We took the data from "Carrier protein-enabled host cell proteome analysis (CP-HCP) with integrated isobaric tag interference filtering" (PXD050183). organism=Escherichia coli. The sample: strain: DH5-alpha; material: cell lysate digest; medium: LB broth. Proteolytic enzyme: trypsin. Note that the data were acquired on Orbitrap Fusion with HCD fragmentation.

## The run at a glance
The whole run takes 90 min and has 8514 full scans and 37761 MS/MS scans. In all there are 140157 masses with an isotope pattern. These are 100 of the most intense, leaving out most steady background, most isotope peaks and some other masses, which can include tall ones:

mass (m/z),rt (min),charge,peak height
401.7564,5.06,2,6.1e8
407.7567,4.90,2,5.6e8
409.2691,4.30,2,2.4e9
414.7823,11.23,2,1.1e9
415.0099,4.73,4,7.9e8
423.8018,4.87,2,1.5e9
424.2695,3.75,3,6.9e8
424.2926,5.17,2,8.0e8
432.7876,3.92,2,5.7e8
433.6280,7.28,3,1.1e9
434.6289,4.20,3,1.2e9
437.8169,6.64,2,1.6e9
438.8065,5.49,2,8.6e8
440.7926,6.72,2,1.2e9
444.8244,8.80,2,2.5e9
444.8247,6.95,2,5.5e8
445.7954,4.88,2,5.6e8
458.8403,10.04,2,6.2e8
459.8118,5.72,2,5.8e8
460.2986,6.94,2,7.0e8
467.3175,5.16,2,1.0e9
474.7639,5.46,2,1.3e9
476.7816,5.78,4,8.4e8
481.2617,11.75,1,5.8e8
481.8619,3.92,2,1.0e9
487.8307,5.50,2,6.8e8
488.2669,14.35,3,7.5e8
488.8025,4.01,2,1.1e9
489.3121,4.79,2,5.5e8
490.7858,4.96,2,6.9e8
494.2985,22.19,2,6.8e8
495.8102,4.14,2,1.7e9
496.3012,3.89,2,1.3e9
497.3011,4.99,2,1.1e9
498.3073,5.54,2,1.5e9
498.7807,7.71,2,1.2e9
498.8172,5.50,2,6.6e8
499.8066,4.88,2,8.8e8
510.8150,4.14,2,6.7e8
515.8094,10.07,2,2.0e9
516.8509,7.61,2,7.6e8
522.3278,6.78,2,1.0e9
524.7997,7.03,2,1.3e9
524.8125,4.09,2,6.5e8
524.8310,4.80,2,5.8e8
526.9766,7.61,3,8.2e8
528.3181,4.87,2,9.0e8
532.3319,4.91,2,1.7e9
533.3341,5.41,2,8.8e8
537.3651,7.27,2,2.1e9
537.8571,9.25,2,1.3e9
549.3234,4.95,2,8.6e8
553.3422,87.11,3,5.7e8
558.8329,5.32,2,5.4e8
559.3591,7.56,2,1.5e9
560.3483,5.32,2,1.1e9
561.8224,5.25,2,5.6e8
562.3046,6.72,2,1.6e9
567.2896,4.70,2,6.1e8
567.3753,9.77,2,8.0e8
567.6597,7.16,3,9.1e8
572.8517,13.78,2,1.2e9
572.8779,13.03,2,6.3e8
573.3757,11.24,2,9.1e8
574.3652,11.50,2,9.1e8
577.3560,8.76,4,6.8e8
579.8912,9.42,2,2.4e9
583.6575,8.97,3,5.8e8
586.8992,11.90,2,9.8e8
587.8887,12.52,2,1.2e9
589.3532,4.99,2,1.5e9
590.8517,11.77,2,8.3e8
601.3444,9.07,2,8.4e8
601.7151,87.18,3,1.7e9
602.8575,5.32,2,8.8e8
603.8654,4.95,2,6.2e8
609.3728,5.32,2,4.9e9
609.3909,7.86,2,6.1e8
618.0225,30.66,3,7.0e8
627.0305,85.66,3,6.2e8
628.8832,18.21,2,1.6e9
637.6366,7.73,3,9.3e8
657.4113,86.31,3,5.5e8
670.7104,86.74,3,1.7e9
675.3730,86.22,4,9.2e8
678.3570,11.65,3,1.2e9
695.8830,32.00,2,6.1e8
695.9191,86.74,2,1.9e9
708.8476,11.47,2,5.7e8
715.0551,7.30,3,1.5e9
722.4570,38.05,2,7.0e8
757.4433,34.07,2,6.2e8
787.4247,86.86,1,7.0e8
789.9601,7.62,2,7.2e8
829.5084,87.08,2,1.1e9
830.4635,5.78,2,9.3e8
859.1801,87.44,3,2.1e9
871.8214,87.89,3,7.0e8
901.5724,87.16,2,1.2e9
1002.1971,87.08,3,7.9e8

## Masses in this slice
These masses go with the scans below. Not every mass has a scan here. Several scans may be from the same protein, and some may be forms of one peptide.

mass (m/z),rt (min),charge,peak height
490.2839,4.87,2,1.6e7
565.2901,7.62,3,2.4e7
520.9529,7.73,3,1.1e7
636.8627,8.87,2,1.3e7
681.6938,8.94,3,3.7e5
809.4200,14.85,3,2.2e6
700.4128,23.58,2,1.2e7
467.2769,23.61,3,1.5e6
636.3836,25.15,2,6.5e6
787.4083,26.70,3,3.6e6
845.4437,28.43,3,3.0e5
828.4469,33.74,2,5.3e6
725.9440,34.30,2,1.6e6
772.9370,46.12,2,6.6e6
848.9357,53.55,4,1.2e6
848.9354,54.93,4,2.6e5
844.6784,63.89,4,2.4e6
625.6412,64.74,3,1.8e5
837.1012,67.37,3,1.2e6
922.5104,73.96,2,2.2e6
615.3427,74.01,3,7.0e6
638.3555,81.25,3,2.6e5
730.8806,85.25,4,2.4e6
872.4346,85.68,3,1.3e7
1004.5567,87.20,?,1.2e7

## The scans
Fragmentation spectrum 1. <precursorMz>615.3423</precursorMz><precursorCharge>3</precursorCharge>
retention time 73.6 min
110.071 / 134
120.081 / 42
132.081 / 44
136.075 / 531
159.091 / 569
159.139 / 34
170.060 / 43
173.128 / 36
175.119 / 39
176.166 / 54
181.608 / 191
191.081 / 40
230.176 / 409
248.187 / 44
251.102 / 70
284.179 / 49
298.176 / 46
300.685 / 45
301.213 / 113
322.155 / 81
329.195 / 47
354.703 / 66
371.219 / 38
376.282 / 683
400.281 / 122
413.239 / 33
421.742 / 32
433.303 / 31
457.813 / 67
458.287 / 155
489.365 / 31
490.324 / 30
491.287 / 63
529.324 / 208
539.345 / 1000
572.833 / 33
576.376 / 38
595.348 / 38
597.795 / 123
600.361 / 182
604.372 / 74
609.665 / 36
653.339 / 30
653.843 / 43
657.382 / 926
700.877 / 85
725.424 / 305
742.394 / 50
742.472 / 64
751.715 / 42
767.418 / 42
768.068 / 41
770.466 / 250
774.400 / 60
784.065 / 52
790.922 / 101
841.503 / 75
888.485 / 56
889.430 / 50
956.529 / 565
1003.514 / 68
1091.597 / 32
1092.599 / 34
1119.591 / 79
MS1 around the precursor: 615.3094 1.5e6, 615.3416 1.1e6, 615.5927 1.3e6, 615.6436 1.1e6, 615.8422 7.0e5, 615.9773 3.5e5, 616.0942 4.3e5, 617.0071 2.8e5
Assignment: [TMT6plex]-AVEAGIADYWYK[TMT6plex]
Estimated confidence: confident, 99%
Matched peaks: 376.28 (y_1), 539.35 (y_2), 725.42 (y_3), 888.49 (y_4), 1003.51 (y_5), 301.21 (b_1), 400.28 (b_2), 529.32 (b_3), 600.36 (b_4), 657.38 (b_5), 770.47 (b_6), 841.50 (b_7), 956.53 (b_8), 1119.59 (b_9), 354.70 (y_3-NH3 2+), 742.47 (a_6), 1091.60 (a_9), 609.67 (parent-NH3 3+), 136.08 (imm(Y)), 159.09 (imm(W)), 1092.60 (a_9 13C)

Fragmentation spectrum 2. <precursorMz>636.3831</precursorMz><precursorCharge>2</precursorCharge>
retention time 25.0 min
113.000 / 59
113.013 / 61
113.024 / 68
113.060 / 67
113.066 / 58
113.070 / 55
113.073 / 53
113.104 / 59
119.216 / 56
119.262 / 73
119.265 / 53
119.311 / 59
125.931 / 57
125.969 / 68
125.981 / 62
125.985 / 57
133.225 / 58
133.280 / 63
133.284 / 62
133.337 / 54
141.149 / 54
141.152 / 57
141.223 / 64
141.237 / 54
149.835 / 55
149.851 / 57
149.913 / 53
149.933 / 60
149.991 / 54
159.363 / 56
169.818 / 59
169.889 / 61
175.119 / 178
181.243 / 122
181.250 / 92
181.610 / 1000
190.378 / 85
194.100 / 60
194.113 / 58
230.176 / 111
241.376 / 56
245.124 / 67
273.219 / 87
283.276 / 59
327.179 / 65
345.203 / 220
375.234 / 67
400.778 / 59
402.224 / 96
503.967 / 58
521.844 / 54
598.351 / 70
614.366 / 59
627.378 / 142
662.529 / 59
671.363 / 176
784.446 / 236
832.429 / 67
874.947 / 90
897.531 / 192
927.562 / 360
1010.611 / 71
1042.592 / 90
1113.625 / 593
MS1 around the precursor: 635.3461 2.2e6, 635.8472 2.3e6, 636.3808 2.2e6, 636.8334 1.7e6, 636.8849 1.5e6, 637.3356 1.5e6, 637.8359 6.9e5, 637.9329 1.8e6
Assignment: [TMT6plex]-DGPTALILSR
Estimated confidence: confident, 99%
Matched peaks: 175.12 (y_1), 375.23 (y_3), 927.56 (y_9), 345.20 (b_1), 402.22 (b_2), 671.36 (b_5), 784.45 (b_6), 897.53 (b_7), 1010.61 (b_8), 245.12 (y_2-NH3), 627.38 (parent-H2O 2+)

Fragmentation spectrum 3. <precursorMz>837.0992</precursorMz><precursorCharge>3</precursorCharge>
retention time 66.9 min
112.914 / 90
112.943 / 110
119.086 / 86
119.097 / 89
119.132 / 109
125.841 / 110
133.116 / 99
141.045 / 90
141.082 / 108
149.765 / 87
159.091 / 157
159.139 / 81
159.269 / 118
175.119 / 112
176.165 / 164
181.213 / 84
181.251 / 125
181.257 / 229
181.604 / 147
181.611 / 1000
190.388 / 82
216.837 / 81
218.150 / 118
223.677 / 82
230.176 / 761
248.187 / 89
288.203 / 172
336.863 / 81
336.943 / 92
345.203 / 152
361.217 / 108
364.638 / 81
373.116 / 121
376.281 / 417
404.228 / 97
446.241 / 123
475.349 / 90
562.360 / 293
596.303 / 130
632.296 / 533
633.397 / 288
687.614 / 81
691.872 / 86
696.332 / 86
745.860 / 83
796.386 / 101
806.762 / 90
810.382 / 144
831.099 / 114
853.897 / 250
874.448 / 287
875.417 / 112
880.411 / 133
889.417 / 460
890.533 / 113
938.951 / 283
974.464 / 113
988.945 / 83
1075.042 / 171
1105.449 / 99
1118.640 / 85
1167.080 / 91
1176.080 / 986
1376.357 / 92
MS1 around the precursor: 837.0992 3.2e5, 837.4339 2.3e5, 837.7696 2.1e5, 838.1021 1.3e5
Assignment: [TMT6plex]-MSTWRPC[Carbamidomethyl]DQVESAVAWK[TMT6plex]
Estimated confidence: confident, 99%
Matched peaks: 376.28 (y_1), 562.36 (y_2), 633.40 (y_3), 890.53 (y_6), 1118.64 (y_8), 1075.04 (y_16 2+), 446.24 (b_5 2+), 632.30 (b_8 2+), 696.33 (b_9 2+), 745.86 (b_10 2+), 810.38 (b_11 2+), 853.90 (b_12 2+), 889.42 (b_13 2+), 938.95 (b_14 2+), 974.46 (b_15 2+), 874.45 (b_5-NH3), 880.41 (b_13-H2O 2+), 831.10 (parent-H2O 3+), 373.12 (internal PC[Carbamidomethyl]D), 159.09 (imm(W))

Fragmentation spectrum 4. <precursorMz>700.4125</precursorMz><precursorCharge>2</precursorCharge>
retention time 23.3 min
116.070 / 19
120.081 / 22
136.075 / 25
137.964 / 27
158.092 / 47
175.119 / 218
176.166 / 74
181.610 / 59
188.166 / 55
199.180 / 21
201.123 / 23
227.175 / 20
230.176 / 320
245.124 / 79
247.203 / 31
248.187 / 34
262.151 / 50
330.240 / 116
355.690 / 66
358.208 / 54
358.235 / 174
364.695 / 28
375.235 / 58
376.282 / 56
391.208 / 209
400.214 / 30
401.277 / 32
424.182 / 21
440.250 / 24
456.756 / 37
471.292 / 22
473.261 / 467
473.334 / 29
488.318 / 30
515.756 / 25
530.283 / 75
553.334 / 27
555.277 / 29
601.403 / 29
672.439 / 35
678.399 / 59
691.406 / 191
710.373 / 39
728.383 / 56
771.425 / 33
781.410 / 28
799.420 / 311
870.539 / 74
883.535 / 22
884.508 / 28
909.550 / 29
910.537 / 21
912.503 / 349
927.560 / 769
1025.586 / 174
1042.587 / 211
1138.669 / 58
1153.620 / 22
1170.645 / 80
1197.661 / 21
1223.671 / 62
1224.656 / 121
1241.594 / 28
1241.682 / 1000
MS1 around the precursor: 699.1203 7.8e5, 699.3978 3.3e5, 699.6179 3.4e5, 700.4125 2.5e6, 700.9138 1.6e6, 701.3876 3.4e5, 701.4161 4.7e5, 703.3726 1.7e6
Against scan 2, the neutral mass is about 128.06 Da heavier. The peaks in common include that scan's y_1, y_3 and y_9. Moved by the same mass: that scan's b_5 to 799.42 (b_6 here), b_6 to 912.50 (b_7 here), b_7 to 1025.59 (b_8 here), b_8 to 1138.67 (b_9 here).
Assignment: [TMT6plex]-QDGPTALILSR
Estimated confidence: confident, 99%
Matched peaks: 175.12 (y_1), 262.15 (y_2), 375.24 (y_3), 488.32 (y_4), 601.40 (y_5), 672.44 (y_6), 870.54 (y_8), 927.56 (y_9), 1042.59 (y_10), 728.38 (b_5), 799.42 (b_6), 912.50 (b_7), 1025.59 (b_8), 1138.67 (b_9), 158.09 (y_1-NH3), 245.12 (y_2-NH3), 358.21 (y_3-NH3), 471.29 (y_4-NH3), 909.55 (y_9-H2O), 910.54 (y_9-NH3), 710.37 (b_5-H2O), 781.41 (b_6-H2O), 884.51 (a_7), 691.41 (parent-H2O 2+), 199.18 (internal LI-CO), 201.12 (internal LS), 227.18 (internal LI)

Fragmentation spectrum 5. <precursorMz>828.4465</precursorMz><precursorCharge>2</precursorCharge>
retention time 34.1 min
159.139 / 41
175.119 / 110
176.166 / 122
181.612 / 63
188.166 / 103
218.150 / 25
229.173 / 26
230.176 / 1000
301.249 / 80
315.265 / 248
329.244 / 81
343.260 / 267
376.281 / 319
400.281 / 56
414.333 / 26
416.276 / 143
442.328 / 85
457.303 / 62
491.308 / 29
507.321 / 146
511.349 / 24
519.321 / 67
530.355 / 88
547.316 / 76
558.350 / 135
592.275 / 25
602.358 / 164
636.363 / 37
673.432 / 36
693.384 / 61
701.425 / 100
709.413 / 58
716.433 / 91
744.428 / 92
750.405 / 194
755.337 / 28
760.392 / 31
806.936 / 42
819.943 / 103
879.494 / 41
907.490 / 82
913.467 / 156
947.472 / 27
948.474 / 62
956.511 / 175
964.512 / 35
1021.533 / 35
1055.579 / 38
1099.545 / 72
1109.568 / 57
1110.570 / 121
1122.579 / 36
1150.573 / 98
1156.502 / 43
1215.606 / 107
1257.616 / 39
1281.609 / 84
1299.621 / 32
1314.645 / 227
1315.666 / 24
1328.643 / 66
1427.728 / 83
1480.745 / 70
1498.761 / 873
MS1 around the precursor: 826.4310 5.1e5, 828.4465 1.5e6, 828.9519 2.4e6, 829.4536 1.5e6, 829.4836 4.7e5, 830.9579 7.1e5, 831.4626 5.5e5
Assignment: [TMT6plex]-VSMPSTDAFDK[TMT6plex]
Estimated confidence: likely, 70%
Matched peaks: 376.28 (y_1), 491.31 (y_2), 709.41 (y_4), 1109.57 (y_8), 329.24 (b_1), 416.28 (b_2), 547.32 (b_3), 947.47 (b_7), 907.49 (y_6-H2O), 301.25 (a_1), 519.32 (a_3), 819.94 (parent-NH3 2+)

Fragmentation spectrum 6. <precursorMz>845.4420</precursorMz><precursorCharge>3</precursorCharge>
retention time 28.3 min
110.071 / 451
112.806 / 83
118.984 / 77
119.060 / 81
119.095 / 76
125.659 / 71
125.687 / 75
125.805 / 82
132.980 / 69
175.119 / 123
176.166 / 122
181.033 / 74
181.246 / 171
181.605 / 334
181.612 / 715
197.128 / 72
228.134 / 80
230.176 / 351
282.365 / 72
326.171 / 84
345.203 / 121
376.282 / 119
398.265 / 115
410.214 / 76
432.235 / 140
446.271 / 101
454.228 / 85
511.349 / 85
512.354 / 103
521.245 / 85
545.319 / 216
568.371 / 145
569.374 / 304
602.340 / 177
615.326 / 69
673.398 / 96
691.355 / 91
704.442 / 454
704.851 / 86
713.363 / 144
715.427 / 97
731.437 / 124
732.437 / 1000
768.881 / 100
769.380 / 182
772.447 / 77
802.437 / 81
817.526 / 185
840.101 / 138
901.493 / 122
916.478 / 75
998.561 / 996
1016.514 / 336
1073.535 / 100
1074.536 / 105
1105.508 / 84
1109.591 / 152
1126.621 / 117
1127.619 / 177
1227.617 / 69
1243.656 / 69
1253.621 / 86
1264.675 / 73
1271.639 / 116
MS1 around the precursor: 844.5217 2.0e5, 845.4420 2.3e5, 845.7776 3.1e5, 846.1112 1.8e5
Assignment: [TMT6plex]-DSIGLGEDGPTHQPVEQVASLR
Estimated confidence: confident, 99%
Matched peaks: 175.12 (y_1), 446.27 (y_4), 673.40 (y_6), 802.44 (y_7), 998.56 (y_9), 1126.62 (y_10), 345.20 (b_1), 432.24 (b_2), 545.32 (b_3), 602.34 (b_4), 715.43 (b_5), 772.45 (b_6), 901.49 (b_7), 1016.51 (b_8), 1073.54 (b_9), 1271.64 (b_11), 704.85 (b_12 2+), 768.88 (b_13 2+), 1109.59 (y_10-NH3), 1253.62 (b_11-H2O), 228.13 (internal GLG), 326.17 (internal PVE), 454.23 (internal QPVE), 110.07 (imm(H)), 769.38 (b_13 2+ 13C), 1074.54 (b_9 13C)

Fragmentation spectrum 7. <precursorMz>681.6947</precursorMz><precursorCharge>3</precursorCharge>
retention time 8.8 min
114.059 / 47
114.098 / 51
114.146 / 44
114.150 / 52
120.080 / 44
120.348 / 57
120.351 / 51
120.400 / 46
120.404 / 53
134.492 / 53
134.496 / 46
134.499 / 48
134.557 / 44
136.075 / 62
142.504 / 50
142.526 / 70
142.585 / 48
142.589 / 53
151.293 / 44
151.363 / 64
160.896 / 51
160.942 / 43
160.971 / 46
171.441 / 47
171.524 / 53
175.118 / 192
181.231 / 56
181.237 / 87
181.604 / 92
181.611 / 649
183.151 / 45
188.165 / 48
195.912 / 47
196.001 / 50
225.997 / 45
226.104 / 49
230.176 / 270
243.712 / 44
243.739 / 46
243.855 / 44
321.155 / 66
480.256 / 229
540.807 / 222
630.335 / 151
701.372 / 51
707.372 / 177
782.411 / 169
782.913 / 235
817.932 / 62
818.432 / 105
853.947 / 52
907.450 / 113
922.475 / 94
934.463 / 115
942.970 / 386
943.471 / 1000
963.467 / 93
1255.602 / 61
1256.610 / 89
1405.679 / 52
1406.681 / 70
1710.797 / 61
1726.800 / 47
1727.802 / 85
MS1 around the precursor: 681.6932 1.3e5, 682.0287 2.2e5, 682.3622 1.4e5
Assignment: [TMT6plex]-PSTDAFDK[TMT6plex]QDAAYR
Estimated confidence: probable, 85%
Matched peaks: 175.12 (y_1), 480.26 (y_4), 540.81 (y_7 2+), 707.37 (y_10 2+), 630.34 (b_4), 701.37 (b_5), 963.47 (b_7), 782.41 (b_10 2+), 817.93 (b_11 2+), 321.16 (y_2-NH3), 120.08 (imm(F)), 136.08 (imm(Y)), 782.91 (b_10 2+ 13C), 818.43 (b_11 2+ 13C)

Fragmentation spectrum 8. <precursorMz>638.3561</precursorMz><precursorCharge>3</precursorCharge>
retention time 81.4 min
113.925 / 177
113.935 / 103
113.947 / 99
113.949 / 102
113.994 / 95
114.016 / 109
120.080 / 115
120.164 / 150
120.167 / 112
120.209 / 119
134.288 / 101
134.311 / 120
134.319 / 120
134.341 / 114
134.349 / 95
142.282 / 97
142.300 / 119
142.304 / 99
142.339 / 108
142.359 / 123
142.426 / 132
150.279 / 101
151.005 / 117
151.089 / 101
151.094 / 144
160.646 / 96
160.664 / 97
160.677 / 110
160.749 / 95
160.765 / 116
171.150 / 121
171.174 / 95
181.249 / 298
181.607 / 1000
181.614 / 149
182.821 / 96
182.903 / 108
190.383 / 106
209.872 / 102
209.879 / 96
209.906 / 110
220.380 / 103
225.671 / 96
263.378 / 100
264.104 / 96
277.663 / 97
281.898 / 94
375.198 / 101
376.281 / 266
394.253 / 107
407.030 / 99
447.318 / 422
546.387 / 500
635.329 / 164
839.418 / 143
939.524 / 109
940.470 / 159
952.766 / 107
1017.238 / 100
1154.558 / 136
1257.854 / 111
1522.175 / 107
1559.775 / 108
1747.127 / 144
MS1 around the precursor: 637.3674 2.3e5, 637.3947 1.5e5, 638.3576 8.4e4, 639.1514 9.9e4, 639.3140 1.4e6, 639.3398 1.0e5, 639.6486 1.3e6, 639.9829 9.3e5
Assignment: [TMT6plex]-EEFGFTVDNVVAK[TMT6plex]
Estimated confidence: confident, 99%
Matched peaks: 376.28 (y_1), 447.32 (y_2), 546.39 (y_3), 635.33 (b_3), 839.42 (b_5), 940.47 (b_6), 1154.56 (b_8), 120.08 (imm(F))

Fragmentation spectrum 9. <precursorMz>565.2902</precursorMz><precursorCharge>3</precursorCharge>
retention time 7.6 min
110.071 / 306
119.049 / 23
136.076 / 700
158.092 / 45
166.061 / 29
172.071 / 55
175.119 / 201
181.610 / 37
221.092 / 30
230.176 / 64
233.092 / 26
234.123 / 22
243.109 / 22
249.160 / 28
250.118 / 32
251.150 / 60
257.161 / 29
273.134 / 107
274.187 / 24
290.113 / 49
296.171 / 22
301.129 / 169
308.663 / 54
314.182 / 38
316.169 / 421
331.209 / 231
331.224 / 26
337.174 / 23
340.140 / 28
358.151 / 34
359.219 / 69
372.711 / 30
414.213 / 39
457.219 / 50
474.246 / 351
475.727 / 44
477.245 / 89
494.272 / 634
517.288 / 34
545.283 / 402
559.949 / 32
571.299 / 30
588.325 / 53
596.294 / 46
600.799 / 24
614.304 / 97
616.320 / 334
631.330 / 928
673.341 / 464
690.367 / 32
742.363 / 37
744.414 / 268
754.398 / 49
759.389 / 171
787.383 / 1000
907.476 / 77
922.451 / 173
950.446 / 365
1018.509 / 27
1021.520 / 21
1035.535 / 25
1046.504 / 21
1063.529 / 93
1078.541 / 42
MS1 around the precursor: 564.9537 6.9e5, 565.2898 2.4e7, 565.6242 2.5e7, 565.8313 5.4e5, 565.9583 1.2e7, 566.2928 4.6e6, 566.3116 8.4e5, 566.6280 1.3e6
Assignment: [TMT6plex]-EDAAGNYIHYGVR
Estimated confidence: confident, 99%
Matched peaks: 175.12 (y_1), 274.19 (y_2), 331.21 (y_3), 494.27 (y_4), 631.33 (y_5), 316.17 (y_5 2+), 744.41 (y_6), 372.71 (y_6 2+), 907.48 (y_7), 1021.52 (y_8), 1078.54 (y_9), 545.28 (b_3), 616.32 (b_4), 673.34 (b_5), 787.38 (b_6), 950.45 (b_7), 1063.53 (b_8), 600.80 (b_9 2+), 158.09 (y_1-NH3), 257.16 (y_2-NH3), 314.18 (y_3-NH3), 477.25 (y_4-NH3), 614.30 (y_5-NH3), 1046.50 (b_8-NH3), 517.29 (a_3), 922.45 (a_7), 1035.54 (a_8), 172.07 (internal GN), 221.09 (internal YG), 243.11 (internal AGN), 251.15 (internal IH), 273.13 (internal HY-CO), 301.13 (internal HY), 358.15 (internal HYG), 414.21 (internal YIH), 457.22 (internal HYGV), 110.07 (imm(H)), 136.08 (imm(Y))

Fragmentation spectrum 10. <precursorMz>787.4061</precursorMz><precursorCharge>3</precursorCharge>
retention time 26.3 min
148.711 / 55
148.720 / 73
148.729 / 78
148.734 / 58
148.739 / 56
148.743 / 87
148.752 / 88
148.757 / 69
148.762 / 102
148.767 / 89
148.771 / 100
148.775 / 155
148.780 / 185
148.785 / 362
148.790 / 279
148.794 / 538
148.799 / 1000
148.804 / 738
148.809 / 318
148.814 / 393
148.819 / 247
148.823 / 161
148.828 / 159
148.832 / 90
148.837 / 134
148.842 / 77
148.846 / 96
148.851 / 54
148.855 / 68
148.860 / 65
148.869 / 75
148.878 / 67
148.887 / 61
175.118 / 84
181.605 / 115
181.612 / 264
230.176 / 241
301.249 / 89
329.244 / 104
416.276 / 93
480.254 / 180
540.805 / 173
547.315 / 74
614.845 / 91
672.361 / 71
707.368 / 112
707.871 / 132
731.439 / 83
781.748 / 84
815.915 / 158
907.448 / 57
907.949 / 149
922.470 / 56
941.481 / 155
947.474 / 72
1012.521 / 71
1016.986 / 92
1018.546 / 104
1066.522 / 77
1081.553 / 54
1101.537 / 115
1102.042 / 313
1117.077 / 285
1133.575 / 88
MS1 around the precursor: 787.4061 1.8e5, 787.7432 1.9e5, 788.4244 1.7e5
Compared with scan 7, the neutral mass is about 317.13 Da heavier. The peaks in common include that scan's y_1, y_4, y_7 2+ and y_10 2+. Shifted by that mass: scan 7's b_4 to 947.47 (b_7 here).
Assignment: [TMT6plex]-VSMPSTDAFDK[TMT6plex]QDAAYR
Estimated confidence: possible, 60%
Matched peaks: 175.12 (y_1), 480.25 (y_4), 540.81 (y_7 2+), 707.37 (y_10 2+), 907.45 (y_14 2+), 329.24 (b_1), 416.28 (b_2), 547.32 (b_3), 947.47 (b_7), 301.25 (a_1), 707.87 (y_10 2+ 13C)

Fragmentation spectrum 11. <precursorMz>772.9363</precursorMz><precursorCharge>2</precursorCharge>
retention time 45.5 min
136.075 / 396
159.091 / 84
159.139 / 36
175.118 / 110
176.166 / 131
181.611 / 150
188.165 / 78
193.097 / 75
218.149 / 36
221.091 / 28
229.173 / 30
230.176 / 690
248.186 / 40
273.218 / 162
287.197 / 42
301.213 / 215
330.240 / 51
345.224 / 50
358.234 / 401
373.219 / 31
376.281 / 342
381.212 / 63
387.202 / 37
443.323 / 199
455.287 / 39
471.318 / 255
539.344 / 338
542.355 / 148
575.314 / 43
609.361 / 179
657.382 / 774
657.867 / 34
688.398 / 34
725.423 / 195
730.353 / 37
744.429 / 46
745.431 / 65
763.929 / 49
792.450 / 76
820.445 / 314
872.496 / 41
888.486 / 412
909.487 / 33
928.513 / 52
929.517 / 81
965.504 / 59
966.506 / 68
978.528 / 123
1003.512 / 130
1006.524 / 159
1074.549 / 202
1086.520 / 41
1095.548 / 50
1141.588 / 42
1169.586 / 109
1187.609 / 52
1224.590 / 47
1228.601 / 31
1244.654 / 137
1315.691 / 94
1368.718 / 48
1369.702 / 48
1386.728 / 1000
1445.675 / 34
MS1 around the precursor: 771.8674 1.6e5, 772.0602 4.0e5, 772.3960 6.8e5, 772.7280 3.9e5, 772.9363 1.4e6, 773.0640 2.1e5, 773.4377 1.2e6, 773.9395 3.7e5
Against scan 1, this peptide measures about 299.15 Da lighter. The peaks in common include scan 1's b_1, y_1, y_2, y_3, y_4 and y_5. Moved by the same mass: scan 1's b_5 to 358.23 (b_2 here), b_6 to 471.32 (b_3 here), b_7 to 542.36 (b_4 here), b_8 to 657.38 (b_5 here), b_9 to 820.45 (b_6 here).
Assignment: [TMT6plex]-AGIADYWYK[TMT6plex]
Estimated confidence: confident, 99%
Matched peaks: 376.28 (y_1), 539.34 (y_2), 725.42 (y_3), 888.49 (y_4), 1003.51 (y_5), 1074.55 (y_6), 1244.65 (y_8), 301.21 (b_1), 358.23 (b_2), 471.32 (b_3), 542.36 (b_4), 657.38 (b_5), 820.45 (b_6), 1006.52 (b_7), 1169.59 (b_8), 273.22 (a_1), 330.24 (a_2), 443.32 (a_3), 792.45 (a_6), 978.53 (a_7), 1141.59 (a_8), 763.93 (parent-H2O 2+), 136.08 (imm(Y)), 159.09 (imm(W))

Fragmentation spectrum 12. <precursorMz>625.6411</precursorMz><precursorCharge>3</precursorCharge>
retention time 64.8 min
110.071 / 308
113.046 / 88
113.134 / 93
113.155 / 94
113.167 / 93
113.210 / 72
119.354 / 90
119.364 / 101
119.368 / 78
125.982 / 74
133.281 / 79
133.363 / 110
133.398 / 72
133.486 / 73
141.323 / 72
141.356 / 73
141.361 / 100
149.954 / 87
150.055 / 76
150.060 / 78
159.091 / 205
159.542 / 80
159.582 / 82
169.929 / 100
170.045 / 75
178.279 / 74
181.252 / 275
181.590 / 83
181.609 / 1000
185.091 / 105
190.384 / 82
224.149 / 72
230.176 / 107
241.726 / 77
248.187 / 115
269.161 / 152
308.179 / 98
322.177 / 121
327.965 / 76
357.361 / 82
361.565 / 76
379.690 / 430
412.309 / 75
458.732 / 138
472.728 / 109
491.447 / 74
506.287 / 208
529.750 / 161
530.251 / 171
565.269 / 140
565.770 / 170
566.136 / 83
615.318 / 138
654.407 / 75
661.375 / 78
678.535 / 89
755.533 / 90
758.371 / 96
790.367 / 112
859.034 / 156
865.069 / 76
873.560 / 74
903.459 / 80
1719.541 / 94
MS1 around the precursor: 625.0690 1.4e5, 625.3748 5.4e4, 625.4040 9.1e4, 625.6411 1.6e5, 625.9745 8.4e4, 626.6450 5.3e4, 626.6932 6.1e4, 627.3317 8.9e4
Assignment: [TMT6plex]-FEHDWNAAFGTTHL
Estimated confidence: confident, 99%
Matched peaks: 269.16 (y_2), 506.29 (b_2), 322.18 (b_3 2+), 758.37 (b_4), 379.69 (b_4 2+), 472.73 (b_5 2+), 529.75 (b_6 2+), 565.27 (b_7 2+), 110.07 (imm(H)), 159.09 (imm(W)), 530.25 (b_6 2+ 13C), 565.77 (b_7 2+ 13C)

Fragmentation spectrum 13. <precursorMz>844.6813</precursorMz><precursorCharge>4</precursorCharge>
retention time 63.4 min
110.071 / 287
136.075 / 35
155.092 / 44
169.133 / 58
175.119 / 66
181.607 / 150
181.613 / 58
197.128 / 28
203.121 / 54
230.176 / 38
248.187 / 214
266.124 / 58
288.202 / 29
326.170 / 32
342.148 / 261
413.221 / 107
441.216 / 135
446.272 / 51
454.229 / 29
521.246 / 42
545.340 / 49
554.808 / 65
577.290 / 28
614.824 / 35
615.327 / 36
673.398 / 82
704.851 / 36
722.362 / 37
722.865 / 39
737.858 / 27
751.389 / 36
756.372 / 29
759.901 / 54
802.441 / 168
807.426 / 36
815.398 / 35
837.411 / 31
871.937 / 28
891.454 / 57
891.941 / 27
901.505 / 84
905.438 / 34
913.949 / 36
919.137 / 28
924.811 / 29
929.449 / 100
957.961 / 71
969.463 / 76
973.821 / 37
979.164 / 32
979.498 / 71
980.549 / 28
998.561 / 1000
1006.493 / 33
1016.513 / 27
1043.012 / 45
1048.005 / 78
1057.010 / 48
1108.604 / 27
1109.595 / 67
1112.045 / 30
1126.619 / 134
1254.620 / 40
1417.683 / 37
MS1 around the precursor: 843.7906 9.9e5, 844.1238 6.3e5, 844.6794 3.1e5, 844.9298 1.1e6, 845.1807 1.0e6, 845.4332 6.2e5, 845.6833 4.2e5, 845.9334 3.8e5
Against scan 6, this peptide measures about 841.39 Da heavier. Shared peaks include that scan's y_1, y_4, y_6, y_7, y_9 and y_10.
Assignment: [TMT6plex]-Q[Ammonia-loss]VMVYTHDSIGLGEDGPTHQPVEQVASLR
Estimated confidence: possible, 60%
Matched peaks: 175.12 (y_1), 288.20 (y_2), 446.27 (y_4), 545.34 (y_5), 673.40 (y_6), 802.44 (y_7), 901.51 (y_8), 998.56 (y_9), 1126.62 (y_10), 759.90 (y_14 2+), 722.36 (b_11 2+), 871.94 (b_14 2+), 929.45 (b_15 2+), 957.96 (b_16 2+), 1006.49 (b_17 2+), 1057.01 (b_18 2+), 980.55 (y_9-H2O), 1108.60 (y_10-H2O), 1109.60 (y_10-NH3), 554.81 (y_10-H2O 2+), 751.39 (y_14-NH3 2+), 1048.01 (b_18-H2O 2+), 169.13 (internal PV-CO), 197.13 (internal PV), 266.12 (internal HQ), 326.17 (internal PVE), 454.23 (internal QPVE), 110.07 (imm(H)), 136.08 (imm(Y)), 722.87 (b_11 2+ 13C)

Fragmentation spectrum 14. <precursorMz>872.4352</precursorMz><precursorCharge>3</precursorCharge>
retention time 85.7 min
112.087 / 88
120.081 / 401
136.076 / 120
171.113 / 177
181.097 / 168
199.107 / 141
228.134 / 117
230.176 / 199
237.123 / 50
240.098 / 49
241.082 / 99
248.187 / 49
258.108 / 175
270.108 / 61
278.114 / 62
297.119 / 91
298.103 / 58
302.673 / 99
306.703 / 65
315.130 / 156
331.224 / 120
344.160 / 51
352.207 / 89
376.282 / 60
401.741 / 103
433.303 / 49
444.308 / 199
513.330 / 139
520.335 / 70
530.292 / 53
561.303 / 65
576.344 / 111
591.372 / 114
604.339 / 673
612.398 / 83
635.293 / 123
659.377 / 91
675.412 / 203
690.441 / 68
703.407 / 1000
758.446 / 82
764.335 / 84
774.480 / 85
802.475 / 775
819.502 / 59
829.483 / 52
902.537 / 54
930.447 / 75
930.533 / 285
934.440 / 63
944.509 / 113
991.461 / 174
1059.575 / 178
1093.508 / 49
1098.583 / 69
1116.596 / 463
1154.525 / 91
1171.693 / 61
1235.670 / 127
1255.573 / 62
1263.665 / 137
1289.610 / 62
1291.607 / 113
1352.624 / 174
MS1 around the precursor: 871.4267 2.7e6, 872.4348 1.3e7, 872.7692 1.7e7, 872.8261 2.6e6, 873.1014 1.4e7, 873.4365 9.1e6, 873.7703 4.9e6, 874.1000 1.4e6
Assignment: no confident match

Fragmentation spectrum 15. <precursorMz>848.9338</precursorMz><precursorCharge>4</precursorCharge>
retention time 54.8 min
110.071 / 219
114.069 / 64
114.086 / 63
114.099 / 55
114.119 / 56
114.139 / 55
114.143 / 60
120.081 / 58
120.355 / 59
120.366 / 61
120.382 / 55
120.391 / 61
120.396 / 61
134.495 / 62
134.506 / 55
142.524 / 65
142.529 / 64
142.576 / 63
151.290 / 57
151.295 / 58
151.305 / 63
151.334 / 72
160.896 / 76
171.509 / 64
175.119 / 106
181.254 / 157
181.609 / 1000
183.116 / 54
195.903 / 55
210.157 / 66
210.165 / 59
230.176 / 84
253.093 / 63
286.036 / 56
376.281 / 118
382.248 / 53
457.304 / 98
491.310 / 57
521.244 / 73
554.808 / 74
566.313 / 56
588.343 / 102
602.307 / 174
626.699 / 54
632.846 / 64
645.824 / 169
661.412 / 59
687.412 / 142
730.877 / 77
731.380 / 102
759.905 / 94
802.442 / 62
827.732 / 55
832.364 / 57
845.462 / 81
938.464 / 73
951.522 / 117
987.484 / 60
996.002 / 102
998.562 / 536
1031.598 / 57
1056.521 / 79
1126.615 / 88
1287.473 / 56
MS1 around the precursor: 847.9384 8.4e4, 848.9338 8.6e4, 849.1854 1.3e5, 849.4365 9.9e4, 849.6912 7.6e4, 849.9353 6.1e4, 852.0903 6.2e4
Compared with scan 6, this peptide measures about 858.40 Da heavier. Recurring here: scan 6's y_1, y_7, y_9 and y_10.
Assignment: [TMT6plex]-QVMVYTHDSIGLGEDGPTHQPVEQVASLR
Estimated confidence: probable, 90%
Matched peaks: 175.12 (y_1), 802.44 (y_7), 998.56 (y_9), 1126.62 (y_10), 731.38 (y_13 2+), 759.91 (y_14 2+), 457.30 (b_2), 588.34 (b_3), 687.41 (b_4), 951.52 (b_6), 602.31 (b_8 2+), 645.82 (b_9 2+), 730.88 (b_11 2+), 554.81 (y_10-H2O 2+), 1056.52 (b_18-H2O 2+), 110.07 (imm(H))

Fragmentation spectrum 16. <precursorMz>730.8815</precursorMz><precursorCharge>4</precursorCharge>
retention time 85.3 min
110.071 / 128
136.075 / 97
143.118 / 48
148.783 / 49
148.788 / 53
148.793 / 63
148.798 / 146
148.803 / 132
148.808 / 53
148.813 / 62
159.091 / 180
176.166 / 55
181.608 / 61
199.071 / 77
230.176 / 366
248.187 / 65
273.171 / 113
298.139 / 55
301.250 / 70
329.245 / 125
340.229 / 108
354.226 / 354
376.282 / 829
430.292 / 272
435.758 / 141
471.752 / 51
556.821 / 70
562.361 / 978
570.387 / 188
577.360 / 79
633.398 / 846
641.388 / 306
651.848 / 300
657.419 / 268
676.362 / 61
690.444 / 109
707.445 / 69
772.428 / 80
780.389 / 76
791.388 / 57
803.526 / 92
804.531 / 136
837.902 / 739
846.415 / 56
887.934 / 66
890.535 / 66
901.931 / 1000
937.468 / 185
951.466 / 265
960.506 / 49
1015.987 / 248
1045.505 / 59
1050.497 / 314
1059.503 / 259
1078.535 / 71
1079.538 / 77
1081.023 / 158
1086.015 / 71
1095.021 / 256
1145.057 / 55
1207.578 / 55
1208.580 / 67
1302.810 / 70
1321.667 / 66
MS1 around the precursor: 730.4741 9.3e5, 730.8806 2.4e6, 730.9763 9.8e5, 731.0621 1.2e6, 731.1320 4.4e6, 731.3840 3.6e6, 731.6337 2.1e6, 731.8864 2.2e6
Relative to scan 3, the neutral mass is about 411.22 Da heavier. Shared peaks include scan 3's y_1, y_2, y_3 and y_6. Shifted by that mass, divided by the ion's charge: that scan's b_5 2+ to 651.85 (b_9 2+ here), b_8 2+ to 837.90 (b_12 2+ here), b_9 2+ to 901.93 (b_13 2+ here), b_10 2+ to 951.47 (b_14 2+ here), b_11 2+ to 1015.99 (b_15 2+ here).
Assignment: [TMT6plex]-VTPNMSTWRPC[Carbamidomethyl]DQVESAVAWK[TMT6plex]
Estimated confidence: confident, 99%
Matched peaks: 376.28 (y_1), 562.36 (y_2), 633.40 (y_3), 890.54 (y_6), 329.25 (b_1), 430.29 (b_2), 641.39 (b_4), 772.43 (b_5), 960.51 (b_7), 651.85 (b_9 2+), 780.39 (b_11 2+), 837.90 (b_12 2+), 901.93 (b_13 2+), 951.47 (b_14 2+), 1015.99 (b_15 2+), 1059.50 (b_16 2+), 1095.02 (b_17 2+), 273.17 (y_2-NH3 2+), 1050.50 (b_16-H2O 2+), 1086.02 (b_17-H2O 2+), 301.25 (a_1), 159.09 (imm(W))

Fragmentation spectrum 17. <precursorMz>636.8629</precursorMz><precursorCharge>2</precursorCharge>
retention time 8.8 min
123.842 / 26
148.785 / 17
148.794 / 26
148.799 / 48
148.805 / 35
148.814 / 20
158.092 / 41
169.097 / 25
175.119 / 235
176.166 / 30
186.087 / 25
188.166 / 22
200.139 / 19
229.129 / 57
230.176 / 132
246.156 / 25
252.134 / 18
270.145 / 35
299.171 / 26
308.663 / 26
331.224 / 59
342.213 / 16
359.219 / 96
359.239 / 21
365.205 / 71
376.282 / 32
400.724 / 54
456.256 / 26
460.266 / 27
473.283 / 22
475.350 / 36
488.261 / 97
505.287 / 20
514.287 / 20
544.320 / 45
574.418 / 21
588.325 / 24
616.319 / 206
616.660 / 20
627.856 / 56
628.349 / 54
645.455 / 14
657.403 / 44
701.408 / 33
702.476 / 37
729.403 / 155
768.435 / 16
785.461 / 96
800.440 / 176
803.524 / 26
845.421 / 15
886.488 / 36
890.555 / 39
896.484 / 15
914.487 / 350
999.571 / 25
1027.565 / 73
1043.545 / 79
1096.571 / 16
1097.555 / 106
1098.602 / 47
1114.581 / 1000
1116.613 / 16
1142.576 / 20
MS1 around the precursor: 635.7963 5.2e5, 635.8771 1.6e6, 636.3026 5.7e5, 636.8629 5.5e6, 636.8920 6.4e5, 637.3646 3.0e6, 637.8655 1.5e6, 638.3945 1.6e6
Assignment: [TMT6plex]-EEQLANIAR
Estimated confidence: confident, 99%
Matched peaks: 175.12 (y_1), 246.16 (y_2), 359.24 (y_3), 473.28 (y_4), 544.32 (y_5), 657.40 (y_6), 785.46 (y_7), 359.22 (b_1), 488.26 (b_2), 616.32 (b_3), 729.40 (b_4), 800.44 (b_5), 914.49 (b_6), 1027.57 (b_7), 1098.60 (b_8), 158.09 (y_1-NH3), 229.13 (y_2-NH3), 342.21 (y_3-NH3), 456.26 (y_4-NH3), 768.44 (y_7-NH3), 896.48 (b_6-H2O), 331.22 (a_1), 460.27 (a_2), 588.33 (a_3), 701.41 (a_4), 886.49 (a_6), 999.57 (a_7), 627.86 (parent-H2O 2+), 628.35 (parent-NH3 2+), 186.09 (internal AN), 299.17 (internal LAN)

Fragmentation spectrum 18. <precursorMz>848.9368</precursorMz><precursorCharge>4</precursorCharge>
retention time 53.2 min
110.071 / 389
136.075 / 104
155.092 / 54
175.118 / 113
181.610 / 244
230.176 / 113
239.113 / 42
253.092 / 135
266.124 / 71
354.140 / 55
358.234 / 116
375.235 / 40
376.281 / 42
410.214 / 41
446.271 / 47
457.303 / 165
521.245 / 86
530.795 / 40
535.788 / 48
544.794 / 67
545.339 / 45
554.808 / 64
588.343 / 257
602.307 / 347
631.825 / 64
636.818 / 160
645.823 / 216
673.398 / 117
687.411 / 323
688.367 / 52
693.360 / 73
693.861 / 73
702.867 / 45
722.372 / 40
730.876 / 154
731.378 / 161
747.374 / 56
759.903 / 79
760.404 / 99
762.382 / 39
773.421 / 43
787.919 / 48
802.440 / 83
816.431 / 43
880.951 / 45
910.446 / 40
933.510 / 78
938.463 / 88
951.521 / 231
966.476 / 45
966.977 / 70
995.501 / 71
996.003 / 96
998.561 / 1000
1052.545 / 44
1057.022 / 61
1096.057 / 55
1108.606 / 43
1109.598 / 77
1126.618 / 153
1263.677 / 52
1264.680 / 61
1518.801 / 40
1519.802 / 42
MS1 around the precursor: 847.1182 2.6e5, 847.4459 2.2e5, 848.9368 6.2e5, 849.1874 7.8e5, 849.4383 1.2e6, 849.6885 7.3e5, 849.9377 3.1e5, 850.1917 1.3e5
The same precursor as scan 15, but 2 min earlier. Recurring here: that scan's b_8 2+, b_9 2+, b_11 2+, y_1, y_7, y_9, y_10 and y_14 2+.
Assignment: [TMT6plex]-QVMVYTHDSIGLGEDGPTHQPVEQVASLR
Estimated confidence: confident, 99%
Matched peaks: 175.12 (y_1), 375.24 (y_3), 446.27 (y_4), 545.34 (y_5), 673.40 (y_6), 802.44 (y_7), 998.56 (y_9), 1126.62 (y_10), 1263.68 (y_11), 1518.80 (y_14), 759.90 (y_14 2+), 910.45 (y_17 2+), 966.98 (y_18 2+), 995.50 (y_19 2+), 358.23 (b_1), 457.30 (b_2), 588.34 (b_3), 687.41 (b_4), 951.52 (b_6), 544.79 (b_7 2+), 602.31 (b_8 2+), 645.82 (b_9 2+), 730.88 (b_11 2+), 966.48 (b_16 2+), 1108.61 (y_10-H2O), 1109.60 (y_10-NH3), 554.81 (y_10-H2O 2+), 933.51 (b_6-H2O), 535.79 (b_7-H2O 2+), 636.82 (b_9-H2O 2+), 693.36 (b_10-H2O 2+), 693.86 (b_10-NH3 2+), 722.37 (b_11-NH3 2+), 1057.02 (b_18-NH3 2+), 239.11 (internal TH), 253.09 (internal HD), 266.12 (internal HQ), 354.14 (internal THD), 110.07 (imm(H)), 136.08 (imm(Y)), 731.38 (b_11 2+ 13C), 760.40 (y_14 2+ 13C), 996.00 (y_19 2+ 13C), 1264.68 (y_11 13C), 1519.80 (y_14 13C)

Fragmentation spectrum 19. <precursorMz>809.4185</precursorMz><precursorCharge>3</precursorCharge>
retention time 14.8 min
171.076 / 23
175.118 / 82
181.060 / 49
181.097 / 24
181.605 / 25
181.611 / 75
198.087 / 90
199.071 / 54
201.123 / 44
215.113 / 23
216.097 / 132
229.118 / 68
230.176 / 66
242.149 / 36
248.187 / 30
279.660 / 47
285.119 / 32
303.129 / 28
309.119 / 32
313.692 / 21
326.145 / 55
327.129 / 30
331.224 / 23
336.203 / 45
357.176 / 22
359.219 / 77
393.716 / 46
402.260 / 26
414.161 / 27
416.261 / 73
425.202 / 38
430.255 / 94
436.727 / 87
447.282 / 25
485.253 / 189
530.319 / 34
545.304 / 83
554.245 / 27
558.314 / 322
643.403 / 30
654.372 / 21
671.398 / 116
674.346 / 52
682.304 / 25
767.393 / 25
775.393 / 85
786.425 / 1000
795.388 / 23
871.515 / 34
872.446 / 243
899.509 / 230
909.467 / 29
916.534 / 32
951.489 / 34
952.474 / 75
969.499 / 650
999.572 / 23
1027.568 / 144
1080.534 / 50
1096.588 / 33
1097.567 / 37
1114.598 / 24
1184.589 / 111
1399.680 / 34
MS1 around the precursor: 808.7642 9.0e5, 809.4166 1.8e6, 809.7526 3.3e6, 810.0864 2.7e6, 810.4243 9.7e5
Assignment: [TMT6plex]-EAQLDIQSQSQPPTEEQLR
Estimated confidence: confident, 99%
Matched peaks: 175.12 (y_1), 416.26 (y_3), 545.30 (y_4), 674.35 (y_5), 775.39 (y_6), 872.45 (y_7), 436.73 (y_7 2+), 969.50 (y_8), 485.25 (y_8 2+), 1097.57 (y_9), 1184.59 (y_10), 1399.68 (y_12), 671.40 (b_4), 786.43 (b_5), 899.51 (b_6), 1027.57 (b_7), 1114.60 (b_8), 951.49 (y_8-H2O), 952.47 (y_8-NH3), 1080.53 (y_9-NH3), 654.37 (b_4-NH3), 1096.59 (b_8-H2O), 999.57 (a_7), 198.09 (internal QS-H2O), 201.12 (internal LD-CO), 216.10 (internal QS), 229.12 (internal LD), 242.15 (internal QL), 285.12 (internal SQS-H2O), 303.13 (internal SQS), 357.18 (internal QLD), 425.20 (internal PPTE), 554.25 (internal PPTEE), 682.30 (internal PPTEEQ)

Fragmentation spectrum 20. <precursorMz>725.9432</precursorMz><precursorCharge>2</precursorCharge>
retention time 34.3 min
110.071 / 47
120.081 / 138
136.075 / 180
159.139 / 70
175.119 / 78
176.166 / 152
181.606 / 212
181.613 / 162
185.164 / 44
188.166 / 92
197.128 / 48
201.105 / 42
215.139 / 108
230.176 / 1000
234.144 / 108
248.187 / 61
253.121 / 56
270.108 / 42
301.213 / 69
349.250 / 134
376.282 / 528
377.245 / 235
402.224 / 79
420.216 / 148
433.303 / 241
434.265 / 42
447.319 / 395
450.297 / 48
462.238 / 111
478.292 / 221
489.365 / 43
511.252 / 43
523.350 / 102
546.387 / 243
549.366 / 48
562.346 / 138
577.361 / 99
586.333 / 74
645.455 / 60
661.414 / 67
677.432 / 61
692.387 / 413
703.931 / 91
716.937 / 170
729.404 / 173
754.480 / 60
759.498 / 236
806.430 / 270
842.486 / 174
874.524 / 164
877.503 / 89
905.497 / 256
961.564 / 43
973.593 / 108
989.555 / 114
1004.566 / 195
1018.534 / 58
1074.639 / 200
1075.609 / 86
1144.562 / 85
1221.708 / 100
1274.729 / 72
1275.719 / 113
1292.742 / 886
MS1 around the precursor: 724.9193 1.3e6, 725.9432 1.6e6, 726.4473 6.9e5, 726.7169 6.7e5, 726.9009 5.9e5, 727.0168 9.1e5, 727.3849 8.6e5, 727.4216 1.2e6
Against scan 8, this peptide measures about 462.17 Da lighter. Shared peaks include that scan's y_1, y_2 and y_3. Shifted by that mass: scan 8's b_5 to 377.25 (b_1 here), b_6 to 478.29 (b_2 here), b_8 to 692.39 (b_4 here).
Assignment: [TMT6plex]-FTVDNVVAK[TMT6plex]
Estimated confidence: confident, 99%
Matched peaks: 376.28 (y_1), 447.32 (y_2), 546.39 (y_3), 645.46 (y_4), 759.50 (y_5), 874.52 (y_6), 973.59 (y_7), 1074.64 (y_8), 377.25 (b_1), 478.29 (b_2), 577.36 (b_3), 692.39 (b_4), 806.43 (b_5), 905.50 (b_6), 1004.57 (b_7), 1075.61 (b_8), 349.25 (a_1), 450.30 (a_2), 549.37 (a_3), 877.50 (a_6), 716.94 (parent-H2O 2+), 120.08 (imm(F))

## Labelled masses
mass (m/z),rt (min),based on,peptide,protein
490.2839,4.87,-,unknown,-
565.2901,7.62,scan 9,[TMT6plex]-EDAAGNYIHYGVR,tktA
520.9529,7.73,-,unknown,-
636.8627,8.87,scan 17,[TMT6plex]-EEQLANIAR,tktA
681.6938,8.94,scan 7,[TMT6plex]-PSTDAFDK[TMT6plex]QDAAYR,tktA
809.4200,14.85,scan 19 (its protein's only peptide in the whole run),[TMT6plex]-EAQLDIQSQSQPPTEEQLR,ytfB (rests on one peptide)
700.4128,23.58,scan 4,[TMT6plex]-QDGPTALILSR,tktA
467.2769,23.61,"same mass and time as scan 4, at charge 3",[TMT6plex]-QDGPTALILSR,tktA
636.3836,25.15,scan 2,[TMT6plex]-DGPTALILSR,tktA
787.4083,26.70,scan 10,[TMT6plex]-VSMPSTDAFDK[TMT6plex]QDAAYR (uncertain),"tktA, if the peptide is right"
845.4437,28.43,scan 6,[TMT6plex]-DSIGLGEDGPTHQPVEQVASLR,tktA
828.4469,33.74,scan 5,[TMT6plex]-VSMPSTDAFDK[TMT6plex] (uncertain),"tktA, if the peptide is right"
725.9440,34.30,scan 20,[TMT6plex]-FTVDNVVAK[TMT6plex],tktA
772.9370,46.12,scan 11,[TMT6plex]-AGIADYWYK[TMT6plex],tktA (or a close relative)
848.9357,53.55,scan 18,[TMT6plex]-QVMVYTHDSIGLGEDGPTHQPVEQVASLR,tktA
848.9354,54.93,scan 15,[TMT6plex]-QVMVYTHDSIGLGEDGPTHQPVEQVASLR,tktA
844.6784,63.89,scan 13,[TMT6plex]-Q[Ammonia-loss]VMVYTHDSIGLGEDGPTHQPVEQVASLR (uncertain),"tktA, if the peptide is right"
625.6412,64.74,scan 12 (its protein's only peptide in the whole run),[TMT6plex]-FEHDWNAAFGTTHL,fsaB (rests on one peptide)
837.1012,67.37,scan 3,[TMT6plex]-MSTWRPC[Carbamidomethyl]DQVESAVAWK[TMT6plex],tktA
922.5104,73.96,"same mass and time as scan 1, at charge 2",[TMT6plex]-AVEAGIADYWYK[TMT6plex],tktA (or a close relative)
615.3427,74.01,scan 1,[TMT6plex]-AVEAGIADYWYK[TMT6plex],tktA (or a close relative)
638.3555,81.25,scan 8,[TMT6plex]-EEFGFTVDNVVAK[TMT6plex],tktA
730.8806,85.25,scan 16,[TMT6plex]-VTPNMSTWRPC[Carbamidomethyl]DQVESAVAWK[TMT6plex],tktA
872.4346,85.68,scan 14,unknown,-
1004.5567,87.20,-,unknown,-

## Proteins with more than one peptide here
- Scans 1, 2, 3, 4, 6, 7, 8, 9, 11, 15, 16, 17, 18 and 20: 13 peptides of Transketolase 1 (tktA, P27302). These scans cover residues 398-410, 455-504, 510-520, 530-538, 584-597, 610-621 and 646-658 of its 663 residues. 2 of the peptides could also come from a close relative. Scans 5, 10 and 13 may belong here too.